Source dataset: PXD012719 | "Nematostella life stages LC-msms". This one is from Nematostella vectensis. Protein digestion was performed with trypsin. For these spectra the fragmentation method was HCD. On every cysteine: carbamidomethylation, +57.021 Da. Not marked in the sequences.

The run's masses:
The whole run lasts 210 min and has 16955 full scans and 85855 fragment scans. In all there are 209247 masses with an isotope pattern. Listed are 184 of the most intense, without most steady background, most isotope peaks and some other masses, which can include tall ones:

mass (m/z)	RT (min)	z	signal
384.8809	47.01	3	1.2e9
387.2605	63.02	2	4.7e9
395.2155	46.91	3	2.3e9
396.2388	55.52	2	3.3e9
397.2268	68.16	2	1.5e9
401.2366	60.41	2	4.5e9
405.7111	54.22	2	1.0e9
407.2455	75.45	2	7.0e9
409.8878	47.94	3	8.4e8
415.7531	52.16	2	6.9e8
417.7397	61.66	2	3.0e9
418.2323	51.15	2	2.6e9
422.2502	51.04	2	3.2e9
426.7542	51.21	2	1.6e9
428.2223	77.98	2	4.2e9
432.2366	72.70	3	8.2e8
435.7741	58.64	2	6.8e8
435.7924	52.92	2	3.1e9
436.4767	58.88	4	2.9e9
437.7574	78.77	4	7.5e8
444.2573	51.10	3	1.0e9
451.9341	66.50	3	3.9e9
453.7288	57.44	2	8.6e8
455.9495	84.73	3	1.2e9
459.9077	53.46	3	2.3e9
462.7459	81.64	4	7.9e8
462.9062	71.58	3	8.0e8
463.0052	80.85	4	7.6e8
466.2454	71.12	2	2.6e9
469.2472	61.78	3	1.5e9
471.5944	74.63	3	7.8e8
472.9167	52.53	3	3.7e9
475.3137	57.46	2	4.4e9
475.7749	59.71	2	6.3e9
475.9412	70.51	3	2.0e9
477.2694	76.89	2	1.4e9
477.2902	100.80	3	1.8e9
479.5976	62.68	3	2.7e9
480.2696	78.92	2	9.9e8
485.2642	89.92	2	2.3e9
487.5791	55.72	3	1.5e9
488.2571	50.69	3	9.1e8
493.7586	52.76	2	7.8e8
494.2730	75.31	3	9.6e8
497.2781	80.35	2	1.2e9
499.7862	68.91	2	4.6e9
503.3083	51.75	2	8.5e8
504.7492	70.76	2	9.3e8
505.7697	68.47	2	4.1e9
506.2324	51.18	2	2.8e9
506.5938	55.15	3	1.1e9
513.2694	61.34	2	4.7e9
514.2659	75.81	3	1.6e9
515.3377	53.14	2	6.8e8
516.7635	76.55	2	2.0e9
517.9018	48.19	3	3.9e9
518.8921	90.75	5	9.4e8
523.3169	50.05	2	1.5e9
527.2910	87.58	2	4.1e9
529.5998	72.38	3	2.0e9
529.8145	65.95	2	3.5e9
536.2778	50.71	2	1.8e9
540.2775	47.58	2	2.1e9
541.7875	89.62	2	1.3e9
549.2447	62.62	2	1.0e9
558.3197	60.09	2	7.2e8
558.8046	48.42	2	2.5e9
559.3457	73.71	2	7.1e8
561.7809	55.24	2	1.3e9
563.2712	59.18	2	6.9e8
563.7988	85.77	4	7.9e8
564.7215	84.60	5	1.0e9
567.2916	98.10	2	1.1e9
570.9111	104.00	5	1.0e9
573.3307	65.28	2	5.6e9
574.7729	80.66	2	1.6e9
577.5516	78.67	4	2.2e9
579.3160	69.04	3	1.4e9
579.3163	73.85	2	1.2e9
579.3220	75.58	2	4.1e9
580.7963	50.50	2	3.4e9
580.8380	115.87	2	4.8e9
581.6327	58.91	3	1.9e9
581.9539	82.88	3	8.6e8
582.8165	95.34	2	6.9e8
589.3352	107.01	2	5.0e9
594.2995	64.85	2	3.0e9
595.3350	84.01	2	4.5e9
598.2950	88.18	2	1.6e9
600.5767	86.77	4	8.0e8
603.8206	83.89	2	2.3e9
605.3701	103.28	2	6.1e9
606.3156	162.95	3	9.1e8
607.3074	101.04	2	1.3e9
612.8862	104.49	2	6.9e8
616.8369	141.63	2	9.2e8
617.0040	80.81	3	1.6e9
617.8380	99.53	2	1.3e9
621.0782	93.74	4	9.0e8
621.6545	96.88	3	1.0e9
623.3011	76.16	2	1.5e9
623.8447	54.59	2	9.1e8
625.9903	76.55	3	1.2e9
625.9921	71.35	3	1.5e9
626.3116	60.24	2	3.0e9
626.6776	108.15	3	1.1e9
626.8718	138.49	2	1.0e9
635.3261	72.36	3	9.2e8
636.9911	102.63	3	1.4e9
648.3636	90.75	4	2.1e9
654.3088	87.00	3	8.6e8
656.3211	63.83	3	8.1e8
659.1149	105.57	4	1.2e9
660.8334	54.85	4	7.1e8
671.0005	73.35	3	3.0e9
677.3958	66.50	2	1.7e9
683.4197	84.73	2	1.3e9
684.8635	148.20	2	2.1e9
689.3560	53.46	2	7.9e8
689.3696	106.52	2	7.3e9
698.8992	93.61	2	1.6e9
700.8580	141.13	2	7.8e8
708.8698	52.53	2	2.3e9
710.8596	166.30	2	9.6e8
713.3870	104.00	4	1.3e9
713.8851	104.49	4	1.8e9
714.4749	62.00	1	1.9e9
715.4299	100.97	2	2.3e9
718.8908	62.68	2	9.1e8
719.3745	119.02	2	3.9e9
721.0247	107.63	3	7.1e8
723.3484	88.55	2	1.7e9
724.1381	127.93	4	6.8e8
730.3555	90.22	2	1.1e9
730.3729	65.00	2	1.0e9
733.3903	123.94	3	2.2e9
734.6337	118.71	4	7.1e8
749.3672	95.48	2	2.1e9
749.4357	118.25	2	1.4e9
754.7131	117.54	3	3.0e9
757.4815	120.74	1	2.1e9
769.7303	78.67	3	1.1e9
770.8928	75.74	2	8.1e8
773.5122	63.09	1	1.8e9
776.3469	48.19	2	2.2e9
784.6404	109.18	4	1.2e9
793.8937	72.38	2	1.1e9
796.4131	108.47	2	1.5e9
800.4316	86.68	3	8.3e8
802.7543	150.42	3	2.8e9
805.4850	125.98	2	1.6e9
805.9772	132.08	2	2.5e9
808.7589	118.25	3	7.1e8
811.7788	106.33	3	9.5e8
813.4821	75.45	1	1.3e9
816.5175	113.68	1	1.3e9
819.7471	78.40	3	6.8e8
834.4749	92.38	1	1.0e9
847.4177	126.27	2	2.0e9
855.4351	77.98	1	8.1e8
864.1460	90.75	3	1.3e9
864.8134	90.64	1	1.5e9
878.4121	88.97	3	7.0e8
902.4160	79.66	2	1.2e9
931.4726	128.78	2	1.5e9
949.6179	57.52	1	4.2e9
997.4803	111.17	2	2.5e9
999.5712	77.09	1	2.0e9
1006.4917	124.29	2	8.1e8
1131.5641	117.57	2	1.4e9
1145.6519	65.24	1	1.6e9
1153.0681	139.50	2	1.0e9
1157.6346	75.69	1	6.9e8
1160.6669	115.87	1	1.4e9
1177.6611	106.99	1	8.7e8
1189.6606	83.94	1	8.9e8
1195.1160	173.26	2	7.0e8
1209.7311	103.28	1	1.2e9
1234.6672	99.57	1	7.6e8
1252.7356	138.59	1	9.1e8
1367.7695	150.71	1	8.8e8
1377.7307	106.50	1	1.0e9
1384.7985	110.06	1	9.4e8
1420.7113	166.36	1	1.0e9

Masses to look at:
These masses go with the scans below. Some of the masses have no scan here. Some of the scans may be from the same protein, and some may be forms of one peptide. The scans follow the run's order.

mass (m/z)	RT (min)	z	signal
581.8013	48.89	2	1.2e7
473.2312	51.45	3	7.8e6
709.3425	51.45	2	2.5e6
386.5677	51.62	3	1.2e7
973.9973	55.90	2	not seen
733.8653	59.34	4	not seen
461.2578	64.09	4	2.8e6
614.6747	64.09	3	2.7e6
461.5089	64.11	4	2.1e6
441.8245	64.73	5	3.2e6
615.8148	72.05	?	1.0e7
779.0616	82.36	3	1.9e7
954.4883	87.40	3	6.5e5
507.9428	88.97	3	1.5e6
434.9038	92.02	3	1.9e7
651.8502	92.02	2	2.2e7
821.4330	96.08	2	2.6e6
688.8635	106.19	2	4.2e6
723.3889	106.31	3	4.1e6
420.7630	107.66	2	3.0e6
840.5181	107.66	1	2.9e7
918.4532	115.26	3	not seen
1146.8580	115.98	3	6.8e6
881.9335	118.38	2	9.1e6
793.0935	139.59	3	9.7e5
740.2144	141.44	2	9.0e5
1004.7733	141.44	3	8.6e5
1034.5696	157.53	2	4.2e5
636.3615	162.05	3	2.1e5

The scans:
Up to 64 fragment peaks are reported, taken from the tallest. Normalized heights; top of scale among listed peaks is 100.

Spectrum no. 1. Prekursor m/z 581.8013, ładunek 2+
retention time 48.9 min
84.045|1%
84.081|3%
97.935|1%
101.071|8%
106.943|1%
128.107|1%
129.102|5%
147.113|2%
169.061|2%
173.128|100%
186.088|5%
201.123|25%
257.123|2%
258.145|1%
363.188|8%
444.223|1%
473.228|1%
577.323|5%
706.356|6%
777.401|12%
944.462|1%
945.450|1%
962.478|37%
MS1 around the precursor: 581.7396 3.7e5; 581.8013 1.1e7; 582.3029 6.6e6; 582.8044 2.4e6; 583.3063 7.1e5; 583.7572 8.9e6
Fragment assignments:
ion	m/z
imm(E-18)	84.045
imm(K-17)	84.081
imm(Q)	101.071
y1-18	129.102
y1	147.113
a2	173.128
int(GQ)	186.088
b2	201.123
int(GQA)	257.123
b3	258.145
y3	363.188
y8-18^2+	444.223
y9-17^2+	473.228
y5	577.323
y6	706.356
y7	777.401
y9-18	944.462
y9-17	945.450
y9	962.478
Ranked matches: {"TVGQAETLSEK": "99%"}

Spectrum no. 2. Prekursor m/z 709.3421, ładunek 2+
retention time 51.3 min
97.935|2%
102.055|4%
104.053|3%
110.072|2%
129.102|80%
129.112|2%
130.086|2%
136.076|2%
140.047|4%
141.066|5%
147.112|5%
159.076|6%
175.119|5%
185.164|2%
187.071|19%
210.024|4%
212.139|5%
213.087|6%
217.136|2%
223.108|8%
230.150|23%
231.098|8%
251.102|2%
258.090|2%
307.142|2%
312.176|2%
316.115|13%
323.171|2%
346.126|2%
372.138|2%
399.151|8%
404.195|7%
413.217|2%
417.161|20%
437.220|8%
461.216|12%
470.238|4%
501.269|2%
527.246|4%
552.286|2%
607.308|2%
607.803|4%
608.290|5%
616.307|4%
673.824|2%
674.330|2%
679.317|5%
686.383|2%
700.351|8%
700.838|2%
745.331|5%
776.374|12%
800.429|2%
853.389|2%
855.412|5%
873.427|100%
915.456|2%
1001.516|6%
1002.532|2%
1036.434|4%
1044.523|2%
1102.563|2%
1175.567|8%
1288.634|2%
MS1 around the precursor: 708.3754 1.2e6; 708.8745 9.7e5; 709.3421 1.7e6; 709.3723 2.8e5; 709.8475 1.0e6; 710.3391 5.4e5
Fragment assignments:
ion	m/z
imm(E)	102.055
y1-18	129.102
y1-17	130.086
y1	147.112
a2	159.076
b2	187.071
int(TK-18)	212.139
int(ET-18)	213.087
int(TK)	230.150
int(ET)	231.098
int(PC)	258.090
y2	307.142
b3	316.115
int(DET)	346.126
b4-18	399.151
y3	404.195
int(PPAF)	413.217
b4	417.161
y8^2+	437.220
y4	461.216
int(PPAFG)	470.238
y9^2+	501.269
b5-18	527.246
y11-18^2+	607.308
y11-17^2+	607.803
y5	608.290
y11^2+	616.307
y12^2+	673.824
y12^2+ M+1	674.330
y6	679.317
y7	776.374
y8	873.427
y9	1001.516
y10	1102.563
Ranked matches: {"ADETKPPAFGPCK": "99%"}

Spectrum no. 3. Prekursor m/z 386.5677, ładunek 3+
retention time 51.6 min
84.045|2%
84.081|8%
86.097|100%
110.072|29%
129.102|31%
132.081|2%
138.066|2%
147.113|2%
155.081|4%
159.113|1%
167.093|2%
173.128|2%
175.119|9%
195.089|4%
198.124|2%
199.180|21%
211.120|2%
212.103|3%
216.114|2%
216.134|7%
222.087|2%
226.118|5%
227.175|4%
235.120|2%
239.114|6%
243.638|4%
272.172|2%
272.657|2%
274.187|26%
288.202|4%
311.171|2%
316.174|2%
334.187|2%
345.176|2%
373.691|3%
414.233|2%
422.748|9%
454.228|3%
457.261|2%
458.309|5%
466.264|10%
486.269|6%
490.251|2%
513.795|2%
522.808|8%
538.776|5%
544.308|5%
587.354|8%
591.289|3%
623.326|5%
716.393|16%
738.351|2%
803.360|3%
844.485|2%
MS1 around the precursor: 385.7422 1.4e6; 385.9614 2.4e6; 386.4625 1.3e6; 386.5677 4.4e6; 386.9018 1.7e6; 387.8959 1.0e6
Fragment assignments:
ion	m/z
imm(E-18)	84.045
imm(K-17)	84.081
imm(L/I)	86.097
y1	175.119
int(SK-18)	198.124
a2	199.180
int(SK)	216.134
b2	227.175
y2	288.202
int(SKE)	345.176
y7-17^2+	414.233
y7^2+	422.748
y8-18^2+	457.261
y4	458.309
y8^2+	466.264
y9-18^2+	513.795
y9^2+	522.808
y5	587.354
y6	716.393
y7	844.485
Ranked matches: {"ILSKEEAVLR": "99%"}

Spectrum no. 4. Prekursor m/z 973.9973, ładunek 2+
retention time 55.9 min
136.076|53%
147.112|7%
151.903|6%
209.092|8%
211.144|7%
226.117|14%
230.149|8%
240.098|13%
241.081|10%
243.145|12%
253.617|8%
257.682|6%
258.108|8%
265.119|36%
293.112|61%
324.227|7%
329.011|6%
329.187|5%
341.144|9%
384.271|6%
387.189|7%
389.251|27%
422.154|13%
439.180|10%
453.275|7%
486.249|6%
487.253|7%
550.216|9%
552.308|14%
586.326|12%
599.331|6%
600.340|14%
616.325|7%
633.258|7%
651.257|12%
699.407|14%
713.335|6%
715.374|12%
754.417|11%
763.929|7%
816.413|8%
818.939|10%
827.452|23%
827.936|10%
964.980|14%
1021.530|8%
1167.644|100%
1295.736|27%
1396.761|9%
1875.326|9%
Fragment assignments:
ion	m/z
imm(Y)	136.076
y1	147.112
int(PL)	211.144
int(TK)	230.149
int(EQ-18)	240.098
int(NK)	243.145
int(EQ)	258.108
a2	265.119
b2	293.112
int(PLI)	324.227
y3	389.251
b3	422.154
b8-18^2+	486.249
int(EQTK)	487.253
b4	550.216
y4	552.308
b10^2+	616.325
b5-18	633.258
b5	651.257
y5	715.374
y12-17^2+	754.417
y13-17^2+	818.939
y13^2+	827.452
p-17^2+	964.980
y9	1167.644
y10	1295.736
y11	1396.761
Ranked matches: {"YEEQTKPLIEYYNKK with an M+1 precursor": "99%"}

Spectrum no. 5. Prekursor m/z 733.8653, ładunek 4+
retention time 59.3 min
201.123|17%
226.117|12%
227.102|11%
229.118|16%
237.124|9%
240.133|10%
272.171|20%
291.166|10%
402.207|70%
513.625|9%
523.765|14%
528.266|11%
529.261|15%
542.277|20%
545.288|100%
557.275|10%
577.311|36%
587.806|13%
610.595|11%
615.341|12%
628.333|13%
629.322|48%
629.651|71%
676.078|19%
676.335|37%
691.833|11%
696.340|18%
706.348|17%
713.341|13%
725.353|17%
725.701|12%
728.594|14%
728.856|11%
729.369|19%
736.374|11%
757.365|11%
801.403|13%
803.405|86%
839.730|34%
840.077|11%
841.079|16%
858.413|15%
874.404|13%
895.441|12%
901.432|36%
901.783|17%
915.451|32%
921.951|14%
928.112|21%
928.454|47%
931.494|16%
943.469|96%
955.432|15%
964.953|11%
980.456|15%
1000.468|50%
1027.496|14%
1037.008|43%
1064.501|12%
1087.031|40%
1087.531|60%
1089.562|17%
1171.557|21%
Fragment assignments:
ion	m/z
a2	201.123
b2	229.118
y7^2+	402.207
y9^2+	523.765
b5	529.261
y5	577.311
y16^3+	629.322
y16^3+ M+1	629.651
y24^4+	676.078
y24^4+ M+1	676.335
y6	706.348
p-18^4+	728.594
p-17^4+	728.856
b7	757.365
y7	803.405
b8	858.413
b24^3+	895.441
b9	915.451
y8	931.494
y16^2+	943.469
y18-18^2+	1027.496
y19^2+	1087.031
y19^2+ M+1	1087.531
Ranked matches: {"VEGKDDITGEPLTQREDDKPETVMAR with an M+3 precursor": "85%"}

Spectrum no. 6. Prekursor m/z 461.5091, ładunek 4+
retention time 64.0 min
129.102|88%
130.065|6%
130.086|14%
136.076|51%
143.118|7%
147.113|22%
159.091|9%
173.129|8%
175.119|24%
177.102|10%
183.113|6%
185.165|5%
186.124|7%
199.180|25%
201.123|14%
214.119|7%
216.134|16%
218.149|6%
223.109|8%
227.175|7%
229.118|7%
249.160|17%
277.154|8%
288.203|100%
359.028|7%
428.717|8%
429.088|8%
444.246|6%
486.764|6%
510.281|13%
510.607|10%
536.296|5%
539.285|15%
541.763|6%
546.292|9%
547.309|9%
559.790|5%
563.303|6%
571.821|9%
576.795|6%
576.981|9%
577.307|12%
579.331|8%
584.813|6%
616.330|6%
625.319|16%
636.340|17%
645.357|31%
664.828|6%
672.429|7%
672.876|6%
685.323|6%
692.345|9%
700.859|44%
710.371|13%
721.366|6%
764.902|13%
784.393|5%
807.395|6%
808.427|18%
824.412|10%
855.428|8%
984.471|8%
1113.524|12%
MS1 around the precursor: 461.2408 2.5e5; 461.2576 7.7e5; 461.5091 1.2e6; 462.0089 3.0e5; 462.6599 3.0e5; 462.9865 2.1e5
Fragment assignments:
ion	m/z
y1	175.119
a2	199.180
b2	227.175
y2	288.203
y8^2+	486.764
y13^3+	510.281
y9^2+	536.296
y14^3+	539.285
y10-17^2+	563.303
y10^2+	571.821
y15^3+	576.981
y11^2+	636.340
y6-18	685.323
y12-17^2+	692.345
y12^2+	700.859
y13^2+	764.902
y14^2+	808.427
Ranked matches: {"ILSKEEAVLRDNADLR with an M+1 precursor": "99%"}

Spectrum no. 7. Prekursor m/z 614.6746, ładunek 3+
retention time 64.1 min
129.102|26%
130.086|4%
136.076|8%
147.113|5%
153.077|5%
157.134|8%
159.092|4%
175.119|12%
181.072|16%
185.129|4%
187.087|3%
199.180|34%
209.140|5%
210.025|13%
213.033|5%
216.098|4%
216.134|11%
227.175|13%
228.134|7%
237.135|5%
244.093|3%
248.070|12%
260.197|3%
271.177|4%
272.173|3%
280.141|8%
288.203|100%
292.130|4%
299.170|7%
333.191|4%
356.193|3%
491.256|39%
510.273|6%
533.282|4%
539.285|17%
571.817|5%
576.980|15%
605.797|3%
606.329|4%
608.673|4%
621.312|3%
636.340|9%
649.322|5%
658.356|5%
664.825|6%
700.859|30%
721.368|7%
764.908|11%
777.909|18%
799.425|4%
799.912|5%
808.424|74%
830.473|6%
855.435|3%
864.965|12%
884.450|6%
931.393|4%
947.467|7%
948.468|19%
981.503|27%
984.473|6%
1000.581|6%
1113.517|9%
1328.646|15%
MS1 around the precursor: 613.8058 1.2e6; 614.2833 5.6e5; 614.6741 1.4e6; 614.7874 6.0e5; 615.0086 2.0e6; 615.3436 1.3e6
Relative to scan 3, this peptide measures about 684.32 Da heavier. Recurring here: that scan's b2, y1 and y2. Shifted by that mass, divided by the ion's charge: that scan's y7^2+ to 764.908 (y13^2+ here), y8^2+ to 808.424 (y14^2+ here), y9^2+ to 864.965 (y15^2+ here).
Fragment assignments:
ion	m/z
y1	175.119
a2	199.180
int(SK)	216.134
b2	227.175
y2-17	271.177
y2	288.203
y13^3+	510.273
y14^3+	539.285
y10^2+	571.817
y15^3+	576.980
p-18^3+	608.673
y11^2+	636.340
y12^2+	700.859
y13^2+	764.908
b14^2+	777.909
y14-18^2+	799.425
y14-17^2+	799.912
y14^2+	808.424
y15^2+	864.965
Ranked matches: {"ILSKEEAVLRDNADLR": "99%"}

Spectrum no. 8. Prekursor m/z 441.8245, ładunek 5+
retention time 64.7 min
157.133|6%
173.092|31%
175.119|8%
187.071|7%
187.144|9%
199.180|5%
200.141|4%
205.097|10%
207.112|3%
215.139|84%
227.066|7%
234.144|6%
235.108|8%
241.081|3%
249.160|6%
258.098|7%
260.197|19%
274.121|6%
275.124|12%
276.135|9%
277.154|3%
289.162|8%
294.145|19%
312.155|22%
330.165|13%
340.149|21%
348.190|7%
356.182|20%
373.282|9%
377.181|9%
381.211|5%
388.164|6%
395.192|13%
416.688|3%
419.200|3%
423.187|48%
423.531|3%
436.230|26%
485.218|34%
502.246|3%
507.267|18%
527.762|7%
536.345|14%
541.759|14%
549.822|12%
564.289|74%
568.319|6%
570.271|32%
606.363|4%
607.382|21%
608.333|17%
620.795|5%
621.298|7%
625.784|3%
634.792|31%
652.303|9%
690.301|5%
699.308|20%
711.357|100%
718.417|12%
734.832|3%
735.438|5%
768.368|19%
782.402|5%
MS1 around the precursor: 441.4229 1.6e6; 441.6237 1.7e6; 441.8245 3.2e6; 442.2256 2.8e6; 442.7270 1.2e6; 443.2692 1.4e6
Fragment assignments:
ion	m/z
y3^2+	187.144
y2	260.197
b2	275.124
int(TDL-18)	312.155
int(TDL)	330.165
int(AYI)	348.190
b3-18	356.182
y3	373.282
b6^2+	377.181
b11^3+	423.531
b8^2+	485.218
y4	536.345
b9^2+	541.759
b10^2+	570.271
y5	607.382
b11-18^2+	625.784
b11^2+	634.792
b12^2+	699.308
y6-17	718.417
b13^2+	734.832
y6	735.438
Ranked matches: {"HHVQNHTDLGEEAQAYILK with an M+2 precursor": "99%"}

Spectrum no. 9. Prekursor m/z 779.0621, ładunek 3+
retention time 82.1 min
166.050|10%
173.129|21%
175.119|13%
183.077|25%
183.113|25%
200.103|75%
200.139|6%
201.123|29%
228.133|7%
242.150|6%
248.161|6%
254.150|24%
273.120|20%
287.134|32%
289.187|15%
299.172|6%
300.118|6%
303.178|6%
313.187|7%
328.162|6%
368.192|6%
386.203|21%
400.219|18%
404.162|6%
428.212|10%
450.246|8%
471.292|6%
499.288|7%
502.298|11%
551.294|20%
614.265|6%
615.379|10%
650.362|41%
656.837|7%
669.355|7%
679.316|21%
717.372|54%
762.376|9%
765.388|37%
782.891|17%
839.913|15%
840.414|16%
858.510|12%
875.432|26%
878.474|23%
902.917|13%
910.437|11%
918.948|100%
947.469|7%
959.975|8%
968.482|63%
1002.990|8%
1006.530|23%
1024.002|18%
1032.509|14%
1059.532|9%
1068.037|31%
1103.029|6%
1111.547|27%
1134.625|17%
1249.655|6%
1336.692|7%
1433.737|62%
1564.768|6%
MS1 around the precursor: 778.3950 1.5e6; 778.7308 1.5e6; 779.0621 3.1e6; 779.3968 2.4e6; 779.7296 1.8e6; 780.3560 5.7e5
Fragment assignments:
ion	m/z
b2-17	183.077
b2	200.103
b3	313.187
y4	502.298
y5	615.379
b12-18^2+	679.316
y8	858.510
y17^2+	947.469
y18-17^2+	1002.990
y19-17^2+	1059.532
y19^2+	1068.037
Ranked matches: {"AQLQDFEKEN(deam)GNTGSVINQLK with an M+1 precursor": "65%", "AQLQDFEKENGN(deam)TGSVINQLK with an M+1 precursor": "15%"}

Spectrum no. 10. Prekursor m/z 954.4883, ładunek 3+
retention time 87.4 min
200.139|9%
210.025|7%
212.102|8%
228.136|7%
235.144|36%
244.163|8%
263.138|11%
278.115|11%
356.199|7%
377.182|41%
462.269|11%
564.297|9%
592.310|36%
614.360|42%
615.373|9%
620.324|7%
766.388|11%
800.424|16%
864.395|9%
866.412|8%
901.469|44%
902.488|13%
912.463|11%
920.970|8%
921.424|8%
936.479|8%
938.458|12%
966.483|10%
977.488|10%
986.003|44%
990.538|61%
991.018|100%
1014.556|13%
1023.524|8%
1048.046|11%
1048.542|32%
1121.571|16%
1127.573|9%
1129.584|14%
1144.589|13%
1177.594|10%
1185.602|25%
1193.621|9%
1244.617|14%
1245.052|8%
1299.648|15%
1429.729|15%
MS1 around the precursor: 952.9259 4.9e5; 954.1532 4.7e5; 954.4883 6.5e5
Fragment assignments:
ion	m/z
int(NL-28)	200.139
int(NL)	228.136
a2	235.144
b2	263.138
int(YN)	278.115
b3	377.182
y5	614.360
b6	766.388
y7	800.424
y8	901.469
y18^2+	990.538
y9	1014.556
y19^2+	1048.046
y19^2+ M+1	1048.542
y20^2+	1121.571
y10	1129.584
y21-17^2+	1177.594
b10-18	1185.602
y11	1244.617
y23^2+	1299.648
y13	1429.729
Ranked matches: {"VYNLEFN(deam)PPKVEGKDDITGEPLTQR with an M+1 precursor": "75%", "VYNLEFNPPKVEGKDDITGEPLTQR with an M+2 precursor": "10%"}

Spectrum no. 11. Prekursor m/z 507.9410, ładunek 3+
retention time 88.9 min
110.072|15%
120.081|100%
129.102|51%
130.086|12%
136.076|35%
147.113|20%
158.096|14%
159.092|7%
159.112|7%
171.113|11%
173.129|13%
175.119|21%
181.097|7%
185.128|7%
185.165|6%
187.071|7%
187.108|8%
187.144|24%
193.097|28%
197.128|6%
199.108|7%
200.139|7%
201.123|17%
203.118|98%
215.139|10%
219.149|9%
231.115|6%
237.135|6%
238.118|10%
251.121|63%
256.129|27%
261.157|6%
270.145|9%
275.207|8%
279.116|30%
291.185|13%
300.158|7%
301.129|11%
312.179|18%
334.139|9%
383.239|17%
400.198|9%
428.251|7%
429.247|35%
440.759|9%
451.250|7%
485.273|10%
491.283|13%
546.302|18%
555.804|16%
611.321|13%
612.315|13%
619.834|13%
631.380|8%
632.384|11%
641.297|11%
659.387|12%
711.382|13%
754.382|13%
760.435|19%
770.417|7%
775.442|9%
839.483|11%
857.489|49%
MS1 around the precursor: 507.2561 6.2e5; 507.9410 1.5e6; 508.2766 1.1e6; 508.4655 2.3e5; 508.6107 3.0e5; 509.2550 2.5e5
Fragment assignments:
ion	m/z
imm(H)	110.072
imm(F)	120.081
y1-18	129.102
y1-17	130.086
imm(Y)	136.076
y1	147.113
a2	251.121
b2	279.116
y3	383.239
int(YHV)	400.198
y7^2+	429.247
y4	546.302
int(PTIYH)	612.315
y5	659.387
int(PTIYHV)	711.382
y6	760.435
y7-18	839.483
y7	857.489
Ranked matches: {"FMVSSLPTIYHVK": "99%"}

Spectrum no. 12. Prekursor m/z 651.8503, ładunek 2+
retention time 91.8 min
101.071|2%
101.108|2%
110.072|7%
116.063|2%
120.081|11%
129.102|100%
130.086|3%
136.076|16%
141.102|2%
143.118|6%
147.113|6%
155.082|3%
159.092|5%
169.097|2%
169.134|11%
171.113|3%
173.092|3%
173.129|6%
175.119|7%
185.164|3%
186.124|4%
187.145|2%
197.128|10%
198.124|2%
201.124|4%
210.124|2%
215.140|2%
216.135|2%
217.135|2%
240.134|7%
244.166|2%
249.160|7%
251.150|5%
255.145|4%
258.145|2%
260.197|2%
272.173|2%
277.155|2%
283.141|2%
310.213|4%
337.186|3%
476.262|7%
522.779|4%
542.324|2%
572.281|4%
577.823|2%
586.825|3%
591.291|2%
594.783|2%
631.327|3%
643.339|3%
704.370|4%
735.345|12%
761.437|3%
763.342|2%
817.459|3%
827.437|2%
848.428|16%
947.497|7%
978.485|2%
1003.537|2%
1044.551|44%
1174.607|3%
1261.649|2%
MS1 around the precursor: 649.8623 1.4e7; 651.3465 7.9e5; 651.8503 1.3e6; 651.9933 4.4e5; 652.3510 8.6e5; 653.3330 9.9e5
Fragment assignments:
ion	m/z
a1	101.108
imm(F)	120.081
imm(W)	159.092
b2-17	169.097
y1	175.119
b2	186.124
y2-17	255.145
y2	272.173
b3-17	283.141
y4	476.262
y5	591.291
p-17^2+	643.339
y6	704.370
y7	817.459
b7	827.437
y8	1003.537
y10	1174.607
Ranked matches: {"KGNWLLDGFPR": "99%"}

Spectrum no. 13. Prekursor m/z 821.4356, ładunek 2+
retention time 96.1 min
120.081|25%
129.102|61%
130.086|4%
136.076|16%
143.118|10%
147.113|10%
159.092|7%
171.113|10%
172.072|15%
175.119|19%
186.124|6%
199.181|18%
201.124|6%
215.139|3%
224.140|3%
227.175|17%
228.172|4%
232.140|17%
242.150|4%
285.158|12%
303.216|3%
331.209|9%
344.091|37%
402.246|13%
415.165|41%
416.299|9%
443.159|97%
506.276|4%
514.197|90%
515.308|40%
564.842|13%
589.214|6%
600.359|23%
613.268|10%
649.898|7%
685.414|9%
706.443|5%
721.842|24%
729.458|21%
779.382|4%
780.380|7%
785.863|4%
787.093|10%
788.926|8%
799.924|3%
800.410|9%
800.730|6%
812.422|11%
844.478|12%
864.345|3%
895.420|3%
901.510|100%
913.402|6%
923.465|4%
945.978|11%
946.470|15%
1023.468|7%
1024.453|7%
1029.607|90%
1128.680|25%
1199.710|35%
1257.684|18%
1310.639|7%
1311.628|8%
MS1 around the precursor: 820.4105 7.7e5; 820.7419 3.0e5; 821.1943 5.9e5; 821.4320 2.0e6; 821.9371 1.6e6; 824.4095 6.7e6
Fragment assignments: no ion series assigned
Ranked matches: none found

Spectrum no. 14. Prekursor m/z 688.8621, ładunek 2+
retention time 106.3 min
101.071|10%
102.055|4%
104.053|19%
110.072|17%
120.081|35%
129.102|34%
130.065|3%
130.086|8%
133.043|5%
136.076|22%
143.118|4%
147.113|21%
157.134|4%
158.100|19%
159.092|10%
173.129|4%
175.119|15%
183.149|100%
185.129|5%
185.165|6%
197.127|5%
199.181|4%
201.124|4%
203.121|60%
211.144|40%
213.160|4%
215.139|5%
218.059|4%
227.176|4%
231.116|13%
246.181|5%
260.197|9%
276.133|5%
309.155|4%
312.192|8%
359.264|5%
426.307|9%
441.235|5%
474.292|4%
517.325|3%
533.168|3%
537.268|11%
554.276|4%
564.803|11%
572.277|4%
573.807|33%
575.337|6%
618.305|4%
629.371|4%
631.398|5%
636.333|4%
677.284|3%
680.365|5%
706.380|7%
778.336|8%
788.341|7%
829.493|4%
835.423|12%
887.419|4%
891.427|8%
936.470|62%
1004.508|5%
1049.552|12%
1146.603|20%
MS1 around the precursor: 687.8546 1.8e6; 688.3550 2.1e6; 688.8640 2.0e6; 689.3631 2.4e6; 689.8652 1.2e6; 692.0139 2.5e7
Fragment assignments:
ion	m/z
imm(E)	102.055
imm(M)	104.053
y1-18	129.102
y1-17	130.086
y1	147.113
a2	203.121
b2	231.116
y2	260.197
int(PIT)	312.192
y3	359.264
int(PITE)	441.235
y4	474.292
y10-18^2+	564.803
int(PITEM)	572.277
y10^2+	573.807
y5	575.337
y6	706.380
y7	835.423
y8	936.470
y9	1049.552
y10	1146.603
Ranked matches: {"MVPITEMTDVLK": "99%"}

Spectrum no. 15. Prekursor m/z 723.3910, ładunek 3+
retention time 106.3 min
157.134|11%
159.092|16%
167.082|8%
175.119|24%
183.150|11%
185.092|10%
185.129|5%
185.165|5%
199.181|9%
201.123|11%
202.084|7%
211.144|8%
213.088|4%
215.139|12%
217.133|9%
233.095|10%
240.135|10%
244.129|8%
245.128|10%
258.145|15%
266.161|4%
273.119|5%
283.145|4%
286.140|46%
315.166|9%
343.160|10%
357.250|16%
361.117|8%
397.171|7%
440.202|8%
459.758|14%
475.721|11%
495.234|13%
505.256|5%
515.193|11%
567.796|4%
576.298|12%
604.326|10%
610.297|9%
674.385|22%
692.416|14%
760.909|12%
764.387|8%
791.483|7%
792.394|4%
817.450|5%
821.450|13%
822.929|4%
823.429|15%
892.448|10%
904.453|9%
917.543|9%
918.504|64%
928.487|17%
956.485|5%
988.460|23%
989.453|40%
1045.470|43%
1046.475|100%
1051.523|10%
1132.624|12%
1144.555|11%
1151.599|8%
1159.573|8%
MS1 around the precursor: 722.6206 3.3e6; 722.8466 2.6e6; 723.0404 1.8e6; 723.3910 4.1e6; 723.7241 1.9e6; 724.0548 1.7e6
Fragment assignments:
ion	m/z
y1	175.119
b2	266.161
y2-17	273.119
int(NMD)	361.117
y8^2+	459.758
b10^2+	576.298
y6	674.385
b6	692.416
b7	791.483
y7	821.450
y8	918.504
b10	1151.599
Ranked matches: {"HKIDVVVNMDVPFATIVDR": "90%"}

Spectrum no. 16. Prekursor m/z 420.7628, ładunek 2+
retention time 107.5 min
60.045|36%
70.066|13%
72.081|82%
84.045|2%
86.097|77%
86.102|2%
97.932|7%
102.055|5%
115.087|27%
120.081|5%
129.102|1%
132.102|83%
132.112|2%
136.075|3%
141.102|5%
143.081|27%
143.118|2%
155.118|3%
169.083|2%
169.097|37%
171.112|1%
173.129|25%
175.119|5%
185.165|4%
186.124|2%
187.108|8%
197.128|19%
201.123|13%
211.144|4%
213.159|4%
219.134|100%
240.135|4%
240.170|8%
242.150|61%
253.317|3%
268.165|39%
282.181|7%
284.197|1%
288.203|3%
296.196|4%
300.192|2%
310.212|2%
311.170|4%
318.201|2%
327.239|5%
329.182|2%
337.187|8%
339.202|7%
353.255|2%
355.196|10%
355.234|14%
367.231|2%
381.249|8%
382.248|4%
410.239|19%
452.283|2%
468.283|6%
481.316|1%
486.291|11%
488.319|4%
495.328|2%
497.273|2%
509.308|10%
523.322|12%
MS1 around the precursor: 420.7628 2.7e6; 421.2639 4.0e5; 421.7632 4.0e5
Fragment assignments:
ion	m/z
imm(S)	60.045
imm(P)	70.066
imm(V)	72.081
imm(L/I)	86.097
a2	115.087
y1	132.102
int(PA-28)	141.102
b2	143.081
int(AV-28)	143.118
int(PA)	169.097
int(AV)	171.112
int(VL-28)	185.165
int(VS)	187.108
y2-18	201.123
int(LP)	211.144
int(VL)	213.159
y2	219.134
b3	242.150
int(PAV)	268.165
int(LPA)	282.181
int(AVL)	284.197
y3-18	300.192
int(VLP)	310.212
y3	318.201
a4	327.239
int(PAVS)	355.196
b4	355.234
int(AVLP)	381.249
b5	452.283
y5-18	468.283
y5	486.291
a6	495.328
b6	523.322
Ranked matches: {"AAVLPAVSL": "99%"}

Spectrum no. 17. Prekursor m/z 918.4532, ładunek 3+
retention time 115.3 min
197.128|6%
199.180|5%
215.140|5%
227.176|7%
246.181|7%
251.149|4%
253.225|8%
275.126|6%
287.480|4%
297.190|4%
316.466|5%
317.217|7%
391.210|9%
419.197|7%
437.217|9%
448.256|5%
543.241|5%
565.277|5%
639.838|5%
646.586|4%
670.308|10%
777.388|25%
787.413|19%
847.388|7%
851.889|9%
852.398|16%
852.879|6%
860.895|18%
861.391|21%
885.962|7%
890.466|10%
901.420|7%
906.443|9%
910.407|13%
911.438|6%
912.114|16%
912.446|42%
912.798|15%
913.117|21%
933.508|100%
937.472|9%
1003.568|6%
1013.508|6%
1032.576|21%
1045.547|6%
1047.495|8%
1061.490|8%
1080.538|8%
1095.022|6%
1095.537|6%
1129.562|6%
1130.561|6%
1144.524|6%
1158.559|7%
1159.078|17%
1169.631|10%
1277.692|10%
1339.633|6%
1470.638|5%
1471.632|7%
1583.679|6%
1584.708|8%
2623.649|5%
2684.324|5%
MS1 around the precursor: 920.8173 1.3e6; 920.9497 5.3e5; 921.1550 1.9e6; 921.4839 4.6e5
Fragment assignments:
ion	m/z
int(VP)	197.128
a2	215.140
y2	246.181
int(LH)	251.149
y3	317.217
b4-18	419.197
b4	437.217
y4	448.256
b6	565.277
b12^2+	670.308
b15-18^2+	851.889
b15-18^2+ M+1	852.398
b15^2+	860.895
b15^2+ M+1	861.391
b16-18^2+	901.420
p-18^3+	912.114
p-17^3+	912.446
y9	933.508
y10	1032.576
b10	1047.495
y21^2+	1158.559
y11	1169.631
b13	1470.638
b13 M+1	1471.632
Ranked matches: {"ELGHGAYGYVYEMLHVPTSTVMAVK with an M+1 precursor": "90%"}

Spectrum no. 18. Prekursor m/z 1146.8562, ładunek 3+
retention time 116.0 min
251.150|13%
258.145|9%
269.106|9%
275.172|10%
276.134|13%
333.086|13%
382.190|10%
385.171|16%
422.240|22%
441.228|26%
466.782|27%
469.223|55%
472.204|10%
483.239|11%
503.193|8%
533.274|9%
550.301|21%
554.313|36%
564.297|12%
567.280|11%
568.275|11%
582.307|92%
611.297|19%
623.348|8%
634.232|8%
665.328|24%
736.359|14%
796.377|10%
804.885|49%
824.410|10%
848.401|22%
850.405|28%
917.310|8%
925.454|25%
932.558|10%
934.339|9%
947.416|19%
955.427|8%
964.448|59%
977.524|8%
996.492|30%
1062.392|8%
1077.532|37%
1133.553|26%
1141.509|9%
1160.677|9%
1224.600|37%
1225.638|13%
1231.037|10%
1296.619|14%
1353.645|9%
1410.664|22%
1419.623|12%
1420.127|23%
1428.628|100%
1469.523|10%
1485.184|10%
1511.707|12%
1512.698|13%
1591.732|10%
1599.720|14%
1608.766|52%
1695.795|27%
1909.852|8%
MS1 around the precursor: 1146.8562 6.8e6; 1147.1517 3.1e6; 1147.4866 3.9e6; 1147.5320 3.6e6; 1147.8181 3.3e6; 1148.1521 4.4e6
Fragment assignments:
ion	m/z
int(VGT)	258.145
int(MHL)	382.190
a4	441.228
b4	469.223
int(TMHL)	483.239
a5	554.313
b5-18	564.297
y10^2+	567.280
int(PANIGD)	568.275
b5	582.307
y5	611.297
y7	824.410
y8	925.454
y16^2+	955.427
b9	977.524
y9	996.492
y10	1133.553
y21^2+	1231.037
y11	1296.619
y25-18^2+	1419.623
y25-17^2+	1420.127
y25^2+	1428.628
y26^2+	1485.184
y13	1512.698
y14	1599.720
y16	1909.852
Ranked matches: {"VTMHLPANIGDYTDFYSSEYHATNVGTMFR with an M+1 precursor": "90%"}

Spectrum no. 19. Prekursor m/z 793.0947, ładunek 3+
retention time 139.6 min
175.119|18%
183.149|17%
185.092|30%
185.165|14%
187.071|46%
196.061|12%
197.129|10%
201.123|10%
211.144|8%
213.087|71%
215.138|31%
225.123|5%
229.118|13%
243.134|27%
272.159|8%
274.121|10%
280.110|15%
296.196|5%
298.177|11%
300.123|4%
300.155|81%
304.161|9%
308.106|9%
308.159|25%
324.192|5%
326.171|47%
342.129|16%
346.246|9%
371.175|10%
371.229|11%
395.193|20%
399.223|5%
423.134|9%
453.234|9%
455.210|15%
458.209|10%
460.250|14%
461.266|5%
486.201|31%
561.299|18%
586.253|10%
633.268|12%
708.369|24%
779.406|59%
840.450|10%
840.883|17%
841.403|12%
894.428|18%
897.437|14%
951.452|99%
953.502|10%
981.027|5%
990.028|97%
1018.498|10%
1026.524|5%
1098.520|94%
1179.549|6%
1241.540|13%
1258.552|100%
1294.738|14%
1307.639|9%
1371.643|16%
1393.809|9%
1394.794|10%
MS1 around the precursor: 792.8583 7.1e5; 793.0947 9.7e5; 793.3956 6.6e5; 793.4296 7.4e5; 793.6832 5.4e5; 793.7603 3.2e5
Fragment assignments:
ion	m/z
b2	187.071
a3	272.159
b3	300.155
int(PDE)	342.129
y3	346.246
a4	371.229
b4	399.223
int(PDEL)	455.210
int(PDELM)	586.253
y7	840.450
y17-18^2+	981.027
y17^2+	990.028
y11	1294.738
y12	1393.809
Ranked matches: {"GELVPDELMVDLILHELDAKK": "90%"}

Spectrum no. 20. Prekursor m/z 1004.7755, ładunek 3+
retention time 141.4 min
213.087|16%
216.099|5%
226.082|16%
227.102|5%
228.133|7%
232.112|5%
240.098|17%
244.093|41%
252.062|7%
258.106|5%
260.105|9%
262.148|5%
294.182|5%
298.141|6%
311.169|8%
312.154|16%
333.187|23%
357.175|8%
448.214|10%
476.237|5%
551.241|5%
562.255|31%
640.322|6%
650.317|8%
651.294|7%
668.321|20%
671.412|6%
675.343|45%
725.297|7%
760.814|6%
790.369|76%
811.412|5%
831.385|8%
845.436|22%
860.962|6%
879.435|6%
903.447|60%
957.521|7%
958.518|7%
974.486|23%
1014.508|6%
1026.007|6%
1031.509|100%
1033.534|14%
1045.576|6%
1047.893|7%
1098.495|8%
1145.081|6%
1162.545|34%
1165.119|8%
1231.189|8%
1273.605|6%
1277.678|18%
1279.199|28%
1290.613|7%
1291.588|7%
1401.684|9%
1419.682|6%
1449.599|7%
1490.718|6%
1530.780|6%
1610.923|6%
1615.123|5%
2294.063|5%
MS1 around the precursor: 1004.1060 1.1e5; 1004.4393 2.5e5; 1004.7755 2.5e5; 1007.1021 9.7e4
Fragment assignments:
ion	m/z
int(PD)	213.087
a2	216.099
b2-18	226.082
int(NL)	228.133
int(QM-28)	232.112
int(EQ-18)	240.098
b2	244.093
int(EQ)	258.106
int(QM)	260.105
y2	262.148
int(PDV)	312.154
y3	333.187
b3	357.175
y4	448.214
b5-18	551.241
y5	562.255
b6-18	650.317
b6-17	651.294
b6	668.321
y6	675.343
y7	790.369
b7	831.385
y8	903.447
y9	974.486
y10	1031.509
y11	1162.545
y12	1290.613
b12	1449.599
Ranked matches: {"ENLPDVYDEMNEAAEQMGALDINDASR with an M+2 precursor": "98%"}

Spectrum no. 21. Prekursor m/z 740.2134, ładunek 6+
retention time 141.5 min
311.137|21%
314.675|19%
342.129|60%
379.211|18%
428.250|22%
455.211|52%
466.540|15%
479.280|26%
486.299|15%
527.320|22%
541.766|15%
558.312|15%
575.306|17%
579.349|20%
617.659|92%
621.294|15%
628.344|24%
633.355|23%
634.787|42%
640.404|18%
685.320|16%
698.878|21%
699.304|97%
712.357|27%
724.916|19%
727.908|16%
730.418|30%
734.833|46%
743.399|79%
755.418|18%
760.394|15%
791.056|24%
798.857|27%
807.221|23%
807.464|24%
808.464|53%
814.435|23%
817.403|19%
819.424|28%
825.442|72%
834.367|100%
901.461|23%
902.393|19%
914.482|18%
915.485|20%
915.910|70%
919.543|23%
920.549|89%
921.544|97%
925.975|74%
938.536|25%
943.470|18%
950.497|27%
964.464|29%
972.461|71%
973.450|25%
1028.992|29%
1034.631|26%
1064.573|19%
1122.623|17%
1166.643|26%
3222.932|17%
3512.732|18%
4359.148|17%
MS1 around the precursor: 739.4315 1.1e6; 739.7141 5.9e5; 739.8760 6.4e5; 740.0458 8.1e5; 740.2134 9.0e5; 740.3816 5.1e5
Fragment assignments:
ion	m/z
int(PDE)	342.129
y4-18	428.250
int(PDEL)	455.211
b12^3+	466.540
b9^2+	541.766
y5	575.306
y16^3+	617.659
y11^2+	633.355
b11^2+	634.787
int(PDELMV)	685.320
y12^2+	698.878
b12^2+	699.304
y6	712.357
b13^2+	734.833
y13^2+	755.418
b21^3+	791.056
b14^2+	798.857
y7	825.442
b15^2+	834.367
b16^2+	915.910
y16^2+	925.975
y8	938.536
b17^2+	972.461
b18^2+	1028.992
y10	1166.643
Ranked matches: {"HHVQNHTDLGEEAQAYILKGELVPDELMVDLILHELDAK with an M+3 precursor": "99%"}

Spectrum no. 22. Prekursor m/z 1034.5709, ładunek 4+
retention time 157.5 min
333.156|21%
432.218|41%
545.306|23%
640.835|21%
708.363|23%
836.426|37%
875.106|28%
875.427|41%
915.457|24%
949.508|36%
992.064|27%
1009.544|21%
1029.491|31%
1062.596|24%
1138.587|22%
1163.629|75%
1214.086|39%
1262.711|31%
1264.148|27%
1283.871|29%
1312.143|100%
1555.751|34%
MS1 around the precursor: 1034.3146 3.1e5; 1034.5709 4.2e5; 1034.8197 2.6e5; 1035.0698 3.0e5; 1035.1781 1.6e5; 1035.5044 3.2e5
Fragment assignments:
ion	m/z
y3	432.218
y4	545.306
y5	708.363
y6	836.426
y7	949.508
y8	1062.596
y9	1163.629
y10	1262.711
b25-17^2+	1264.148
Ranked matches: {"VAPAKPIHTMGTPFPPLLLSSADDSITLVTLLQYLQER with an M+2 precursor": "60%"}

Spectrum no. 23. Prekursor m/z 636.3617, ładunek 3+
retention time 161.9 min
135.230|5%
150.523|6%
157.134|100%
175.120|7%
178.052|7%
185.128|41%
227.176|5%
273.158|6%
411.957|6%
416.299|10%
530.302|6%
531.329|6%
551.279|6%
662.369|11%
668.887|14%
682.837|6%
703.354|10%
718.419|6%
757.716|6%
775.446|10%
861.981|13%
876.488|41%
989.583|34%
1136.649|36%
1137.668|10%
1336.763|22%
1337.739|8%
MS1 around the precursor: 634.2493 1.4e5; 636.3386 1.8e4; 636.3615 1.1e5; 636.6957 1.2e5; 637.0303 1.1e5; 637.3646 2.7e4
Fragment assignments:
ion	m/z
a2	157.134
y1	175.120
b2	185.128
y3	416.299
y4	531.329
y5	662.369
y11^2+	668.887
y12^2+	718.419
y6	775.446
y15^2+	861.981
y7	876.488
y8	989.583
y9	1136.649
y11	1336.763
Ranked matches: {"AIADTVSLFITIMDKLR": "99%"}

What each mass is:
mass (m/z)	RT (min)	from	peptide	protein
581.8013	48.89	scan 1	TVGQAETLSEK	GTP:AMP phosphotransferase, mitochondrial (A7S170)
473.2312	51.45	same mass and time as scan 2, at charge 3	ADETKPPAFGPCK	Fumarylacetoacetase (A7RY01)
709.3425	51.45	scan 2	ADETKPPAFGPCK	Fumarylacetoacetase (A7RY01)
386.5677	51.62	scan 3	ILSKEEAVLR	Fumarylacetoacetase (A7RY01)
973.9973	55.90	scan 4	YEEQTKPLIEYYNKK with an M+1 precursor	GTP:AMP phosphotransferase, mitochondrial (A7S170)
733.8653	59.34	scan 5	VEGKDDITGEPLTQREDDKPETVMAR with an M+3 precursor	GTP:AMP phosphotransferase, mitochondrial (A7S170)
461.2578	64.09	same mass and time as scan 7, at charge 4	ILSKEEAVLRDNADLR	Fumarylacetoacetase (A7RY01)
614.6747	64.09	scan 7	ILSKEEAVLRDNADLR	Fumarylacetoacetase (A7RY01)
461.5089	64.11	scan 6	ILSKEEAVLRDNADLR with an M+1 precursor	Fumarylacetoacetase (A7RY01)
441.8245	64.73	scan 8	HHVQNHTDLGEEAQAYILK with an M+2 precursor	GTP:AMP phosphotransferase, mitochondrial (A7S170)
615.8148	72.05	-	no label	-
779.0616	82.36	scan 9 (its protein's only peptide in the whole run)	AQLQDFEKEN(deam)GNTGSVINQLK with an M+1 precursor (uncertain)	Kinesin-like protein (A7STS0), if the peptide is right (rests on one peptide)
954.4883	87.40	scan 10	VYNLEFN(deam)PPKVEGKDDITGEPLTQR with an M+1 precursor (uncertain)	GTP:AMP phosphotransferase, mitochondrial (A7S170)
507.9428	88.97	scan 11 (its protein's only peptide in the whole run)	FMVSSLPTIYHVK	Thioredoxin domain-containing protein (A7S1I5) (rests on one peptide)
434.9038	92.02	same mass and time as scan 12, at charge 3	KGNWLLDGFPR	GTP:AMP phosphotransferase, mitochondrial (A7S170)
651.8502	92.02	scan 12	KGNWLLDGFPR	GTP:AMP phosphotransferase, mitochondrial (A7S170)
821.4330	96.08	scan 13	no label	-
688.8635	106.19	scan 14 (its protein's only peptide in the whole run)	MVPITEMTDVLK	Transcription elongation factor SPT5 (A7S1M2) (rests on one peptide)
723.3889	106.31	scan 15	HKIDVVVNMDVPFATIVDR	GTP:AMP phosphotransferase, mitochondrial (A7S170)
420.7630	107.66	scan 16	AAVLPAVSL	Fumarylacetoacetase (A7RY01)
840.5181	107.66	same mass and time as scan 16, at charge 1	AAVLPAVSL	Fumarylacetoacetase (A7RY01)
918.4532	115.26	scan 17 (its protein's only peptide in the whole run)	ELGHGAYGYVYEMLHVPTSTVMAVK with an M+1 precursor	mitogen-activated protein kinase kinase (A7SDX6) (rests on one peptide)
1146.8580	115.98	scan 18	VTMHLPANIGDYTDFYSSEYHATNVGTMFR with an M+1 precursor	Fumarylacetoacetase (A7RY01)
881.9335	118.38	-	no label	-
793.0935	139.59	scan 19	GELVPDELMVDLILHELDAKK	GTP:AMP phosphotransferase, mitochondrial (A7S170)
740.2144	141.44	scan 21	HHVQNHTDLGEEAQAYILKGELVPDELMVDLILHELDAK with an M+3 precursor	GTP:AMP phosphotransferase, mitochondrial (A7S170)
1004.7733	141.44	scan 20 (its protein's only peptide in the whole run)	ENLPDVYDEMNEAAEQMGALDINDASR with an M+2 precursor	Density-regulated protein (A7S4N9) (rests on one peptide)
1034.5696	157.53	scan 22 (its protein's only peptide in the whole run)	VAPAKPIHTMGTPFPPLLLSSADDSITLVTLLQYLQER with an M+2 precursor (uncertain)	Kinesin-like protein (A7STS0), if the peptide is right (rests on one peptide)
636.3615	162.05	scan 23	AIADTVSLFITIMDKLR	Vacuolar protein sorting-associated protein 28 homolog (A7RWG8)

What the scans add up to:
- Scans 1, 4, 5, 8, 10, 12, 15, 19 and 21: 9 peptides of GTP:AMP phosphotransferase, mitochondrial (NEMVEDRAFT_v1g184404, A7S170). These scans cover residues 32-111, 124-159 and 163-177 of its 206 residues.
- Scans 2, 3, 6, 7, 16 and 18: 5 peptides of Fumarylacetoacetase (NEMVEDRAFT_v1g241460, A7RY01). These scans cover residues 88-103, 113-142, 182-194 and 410-418 of its 418 residues.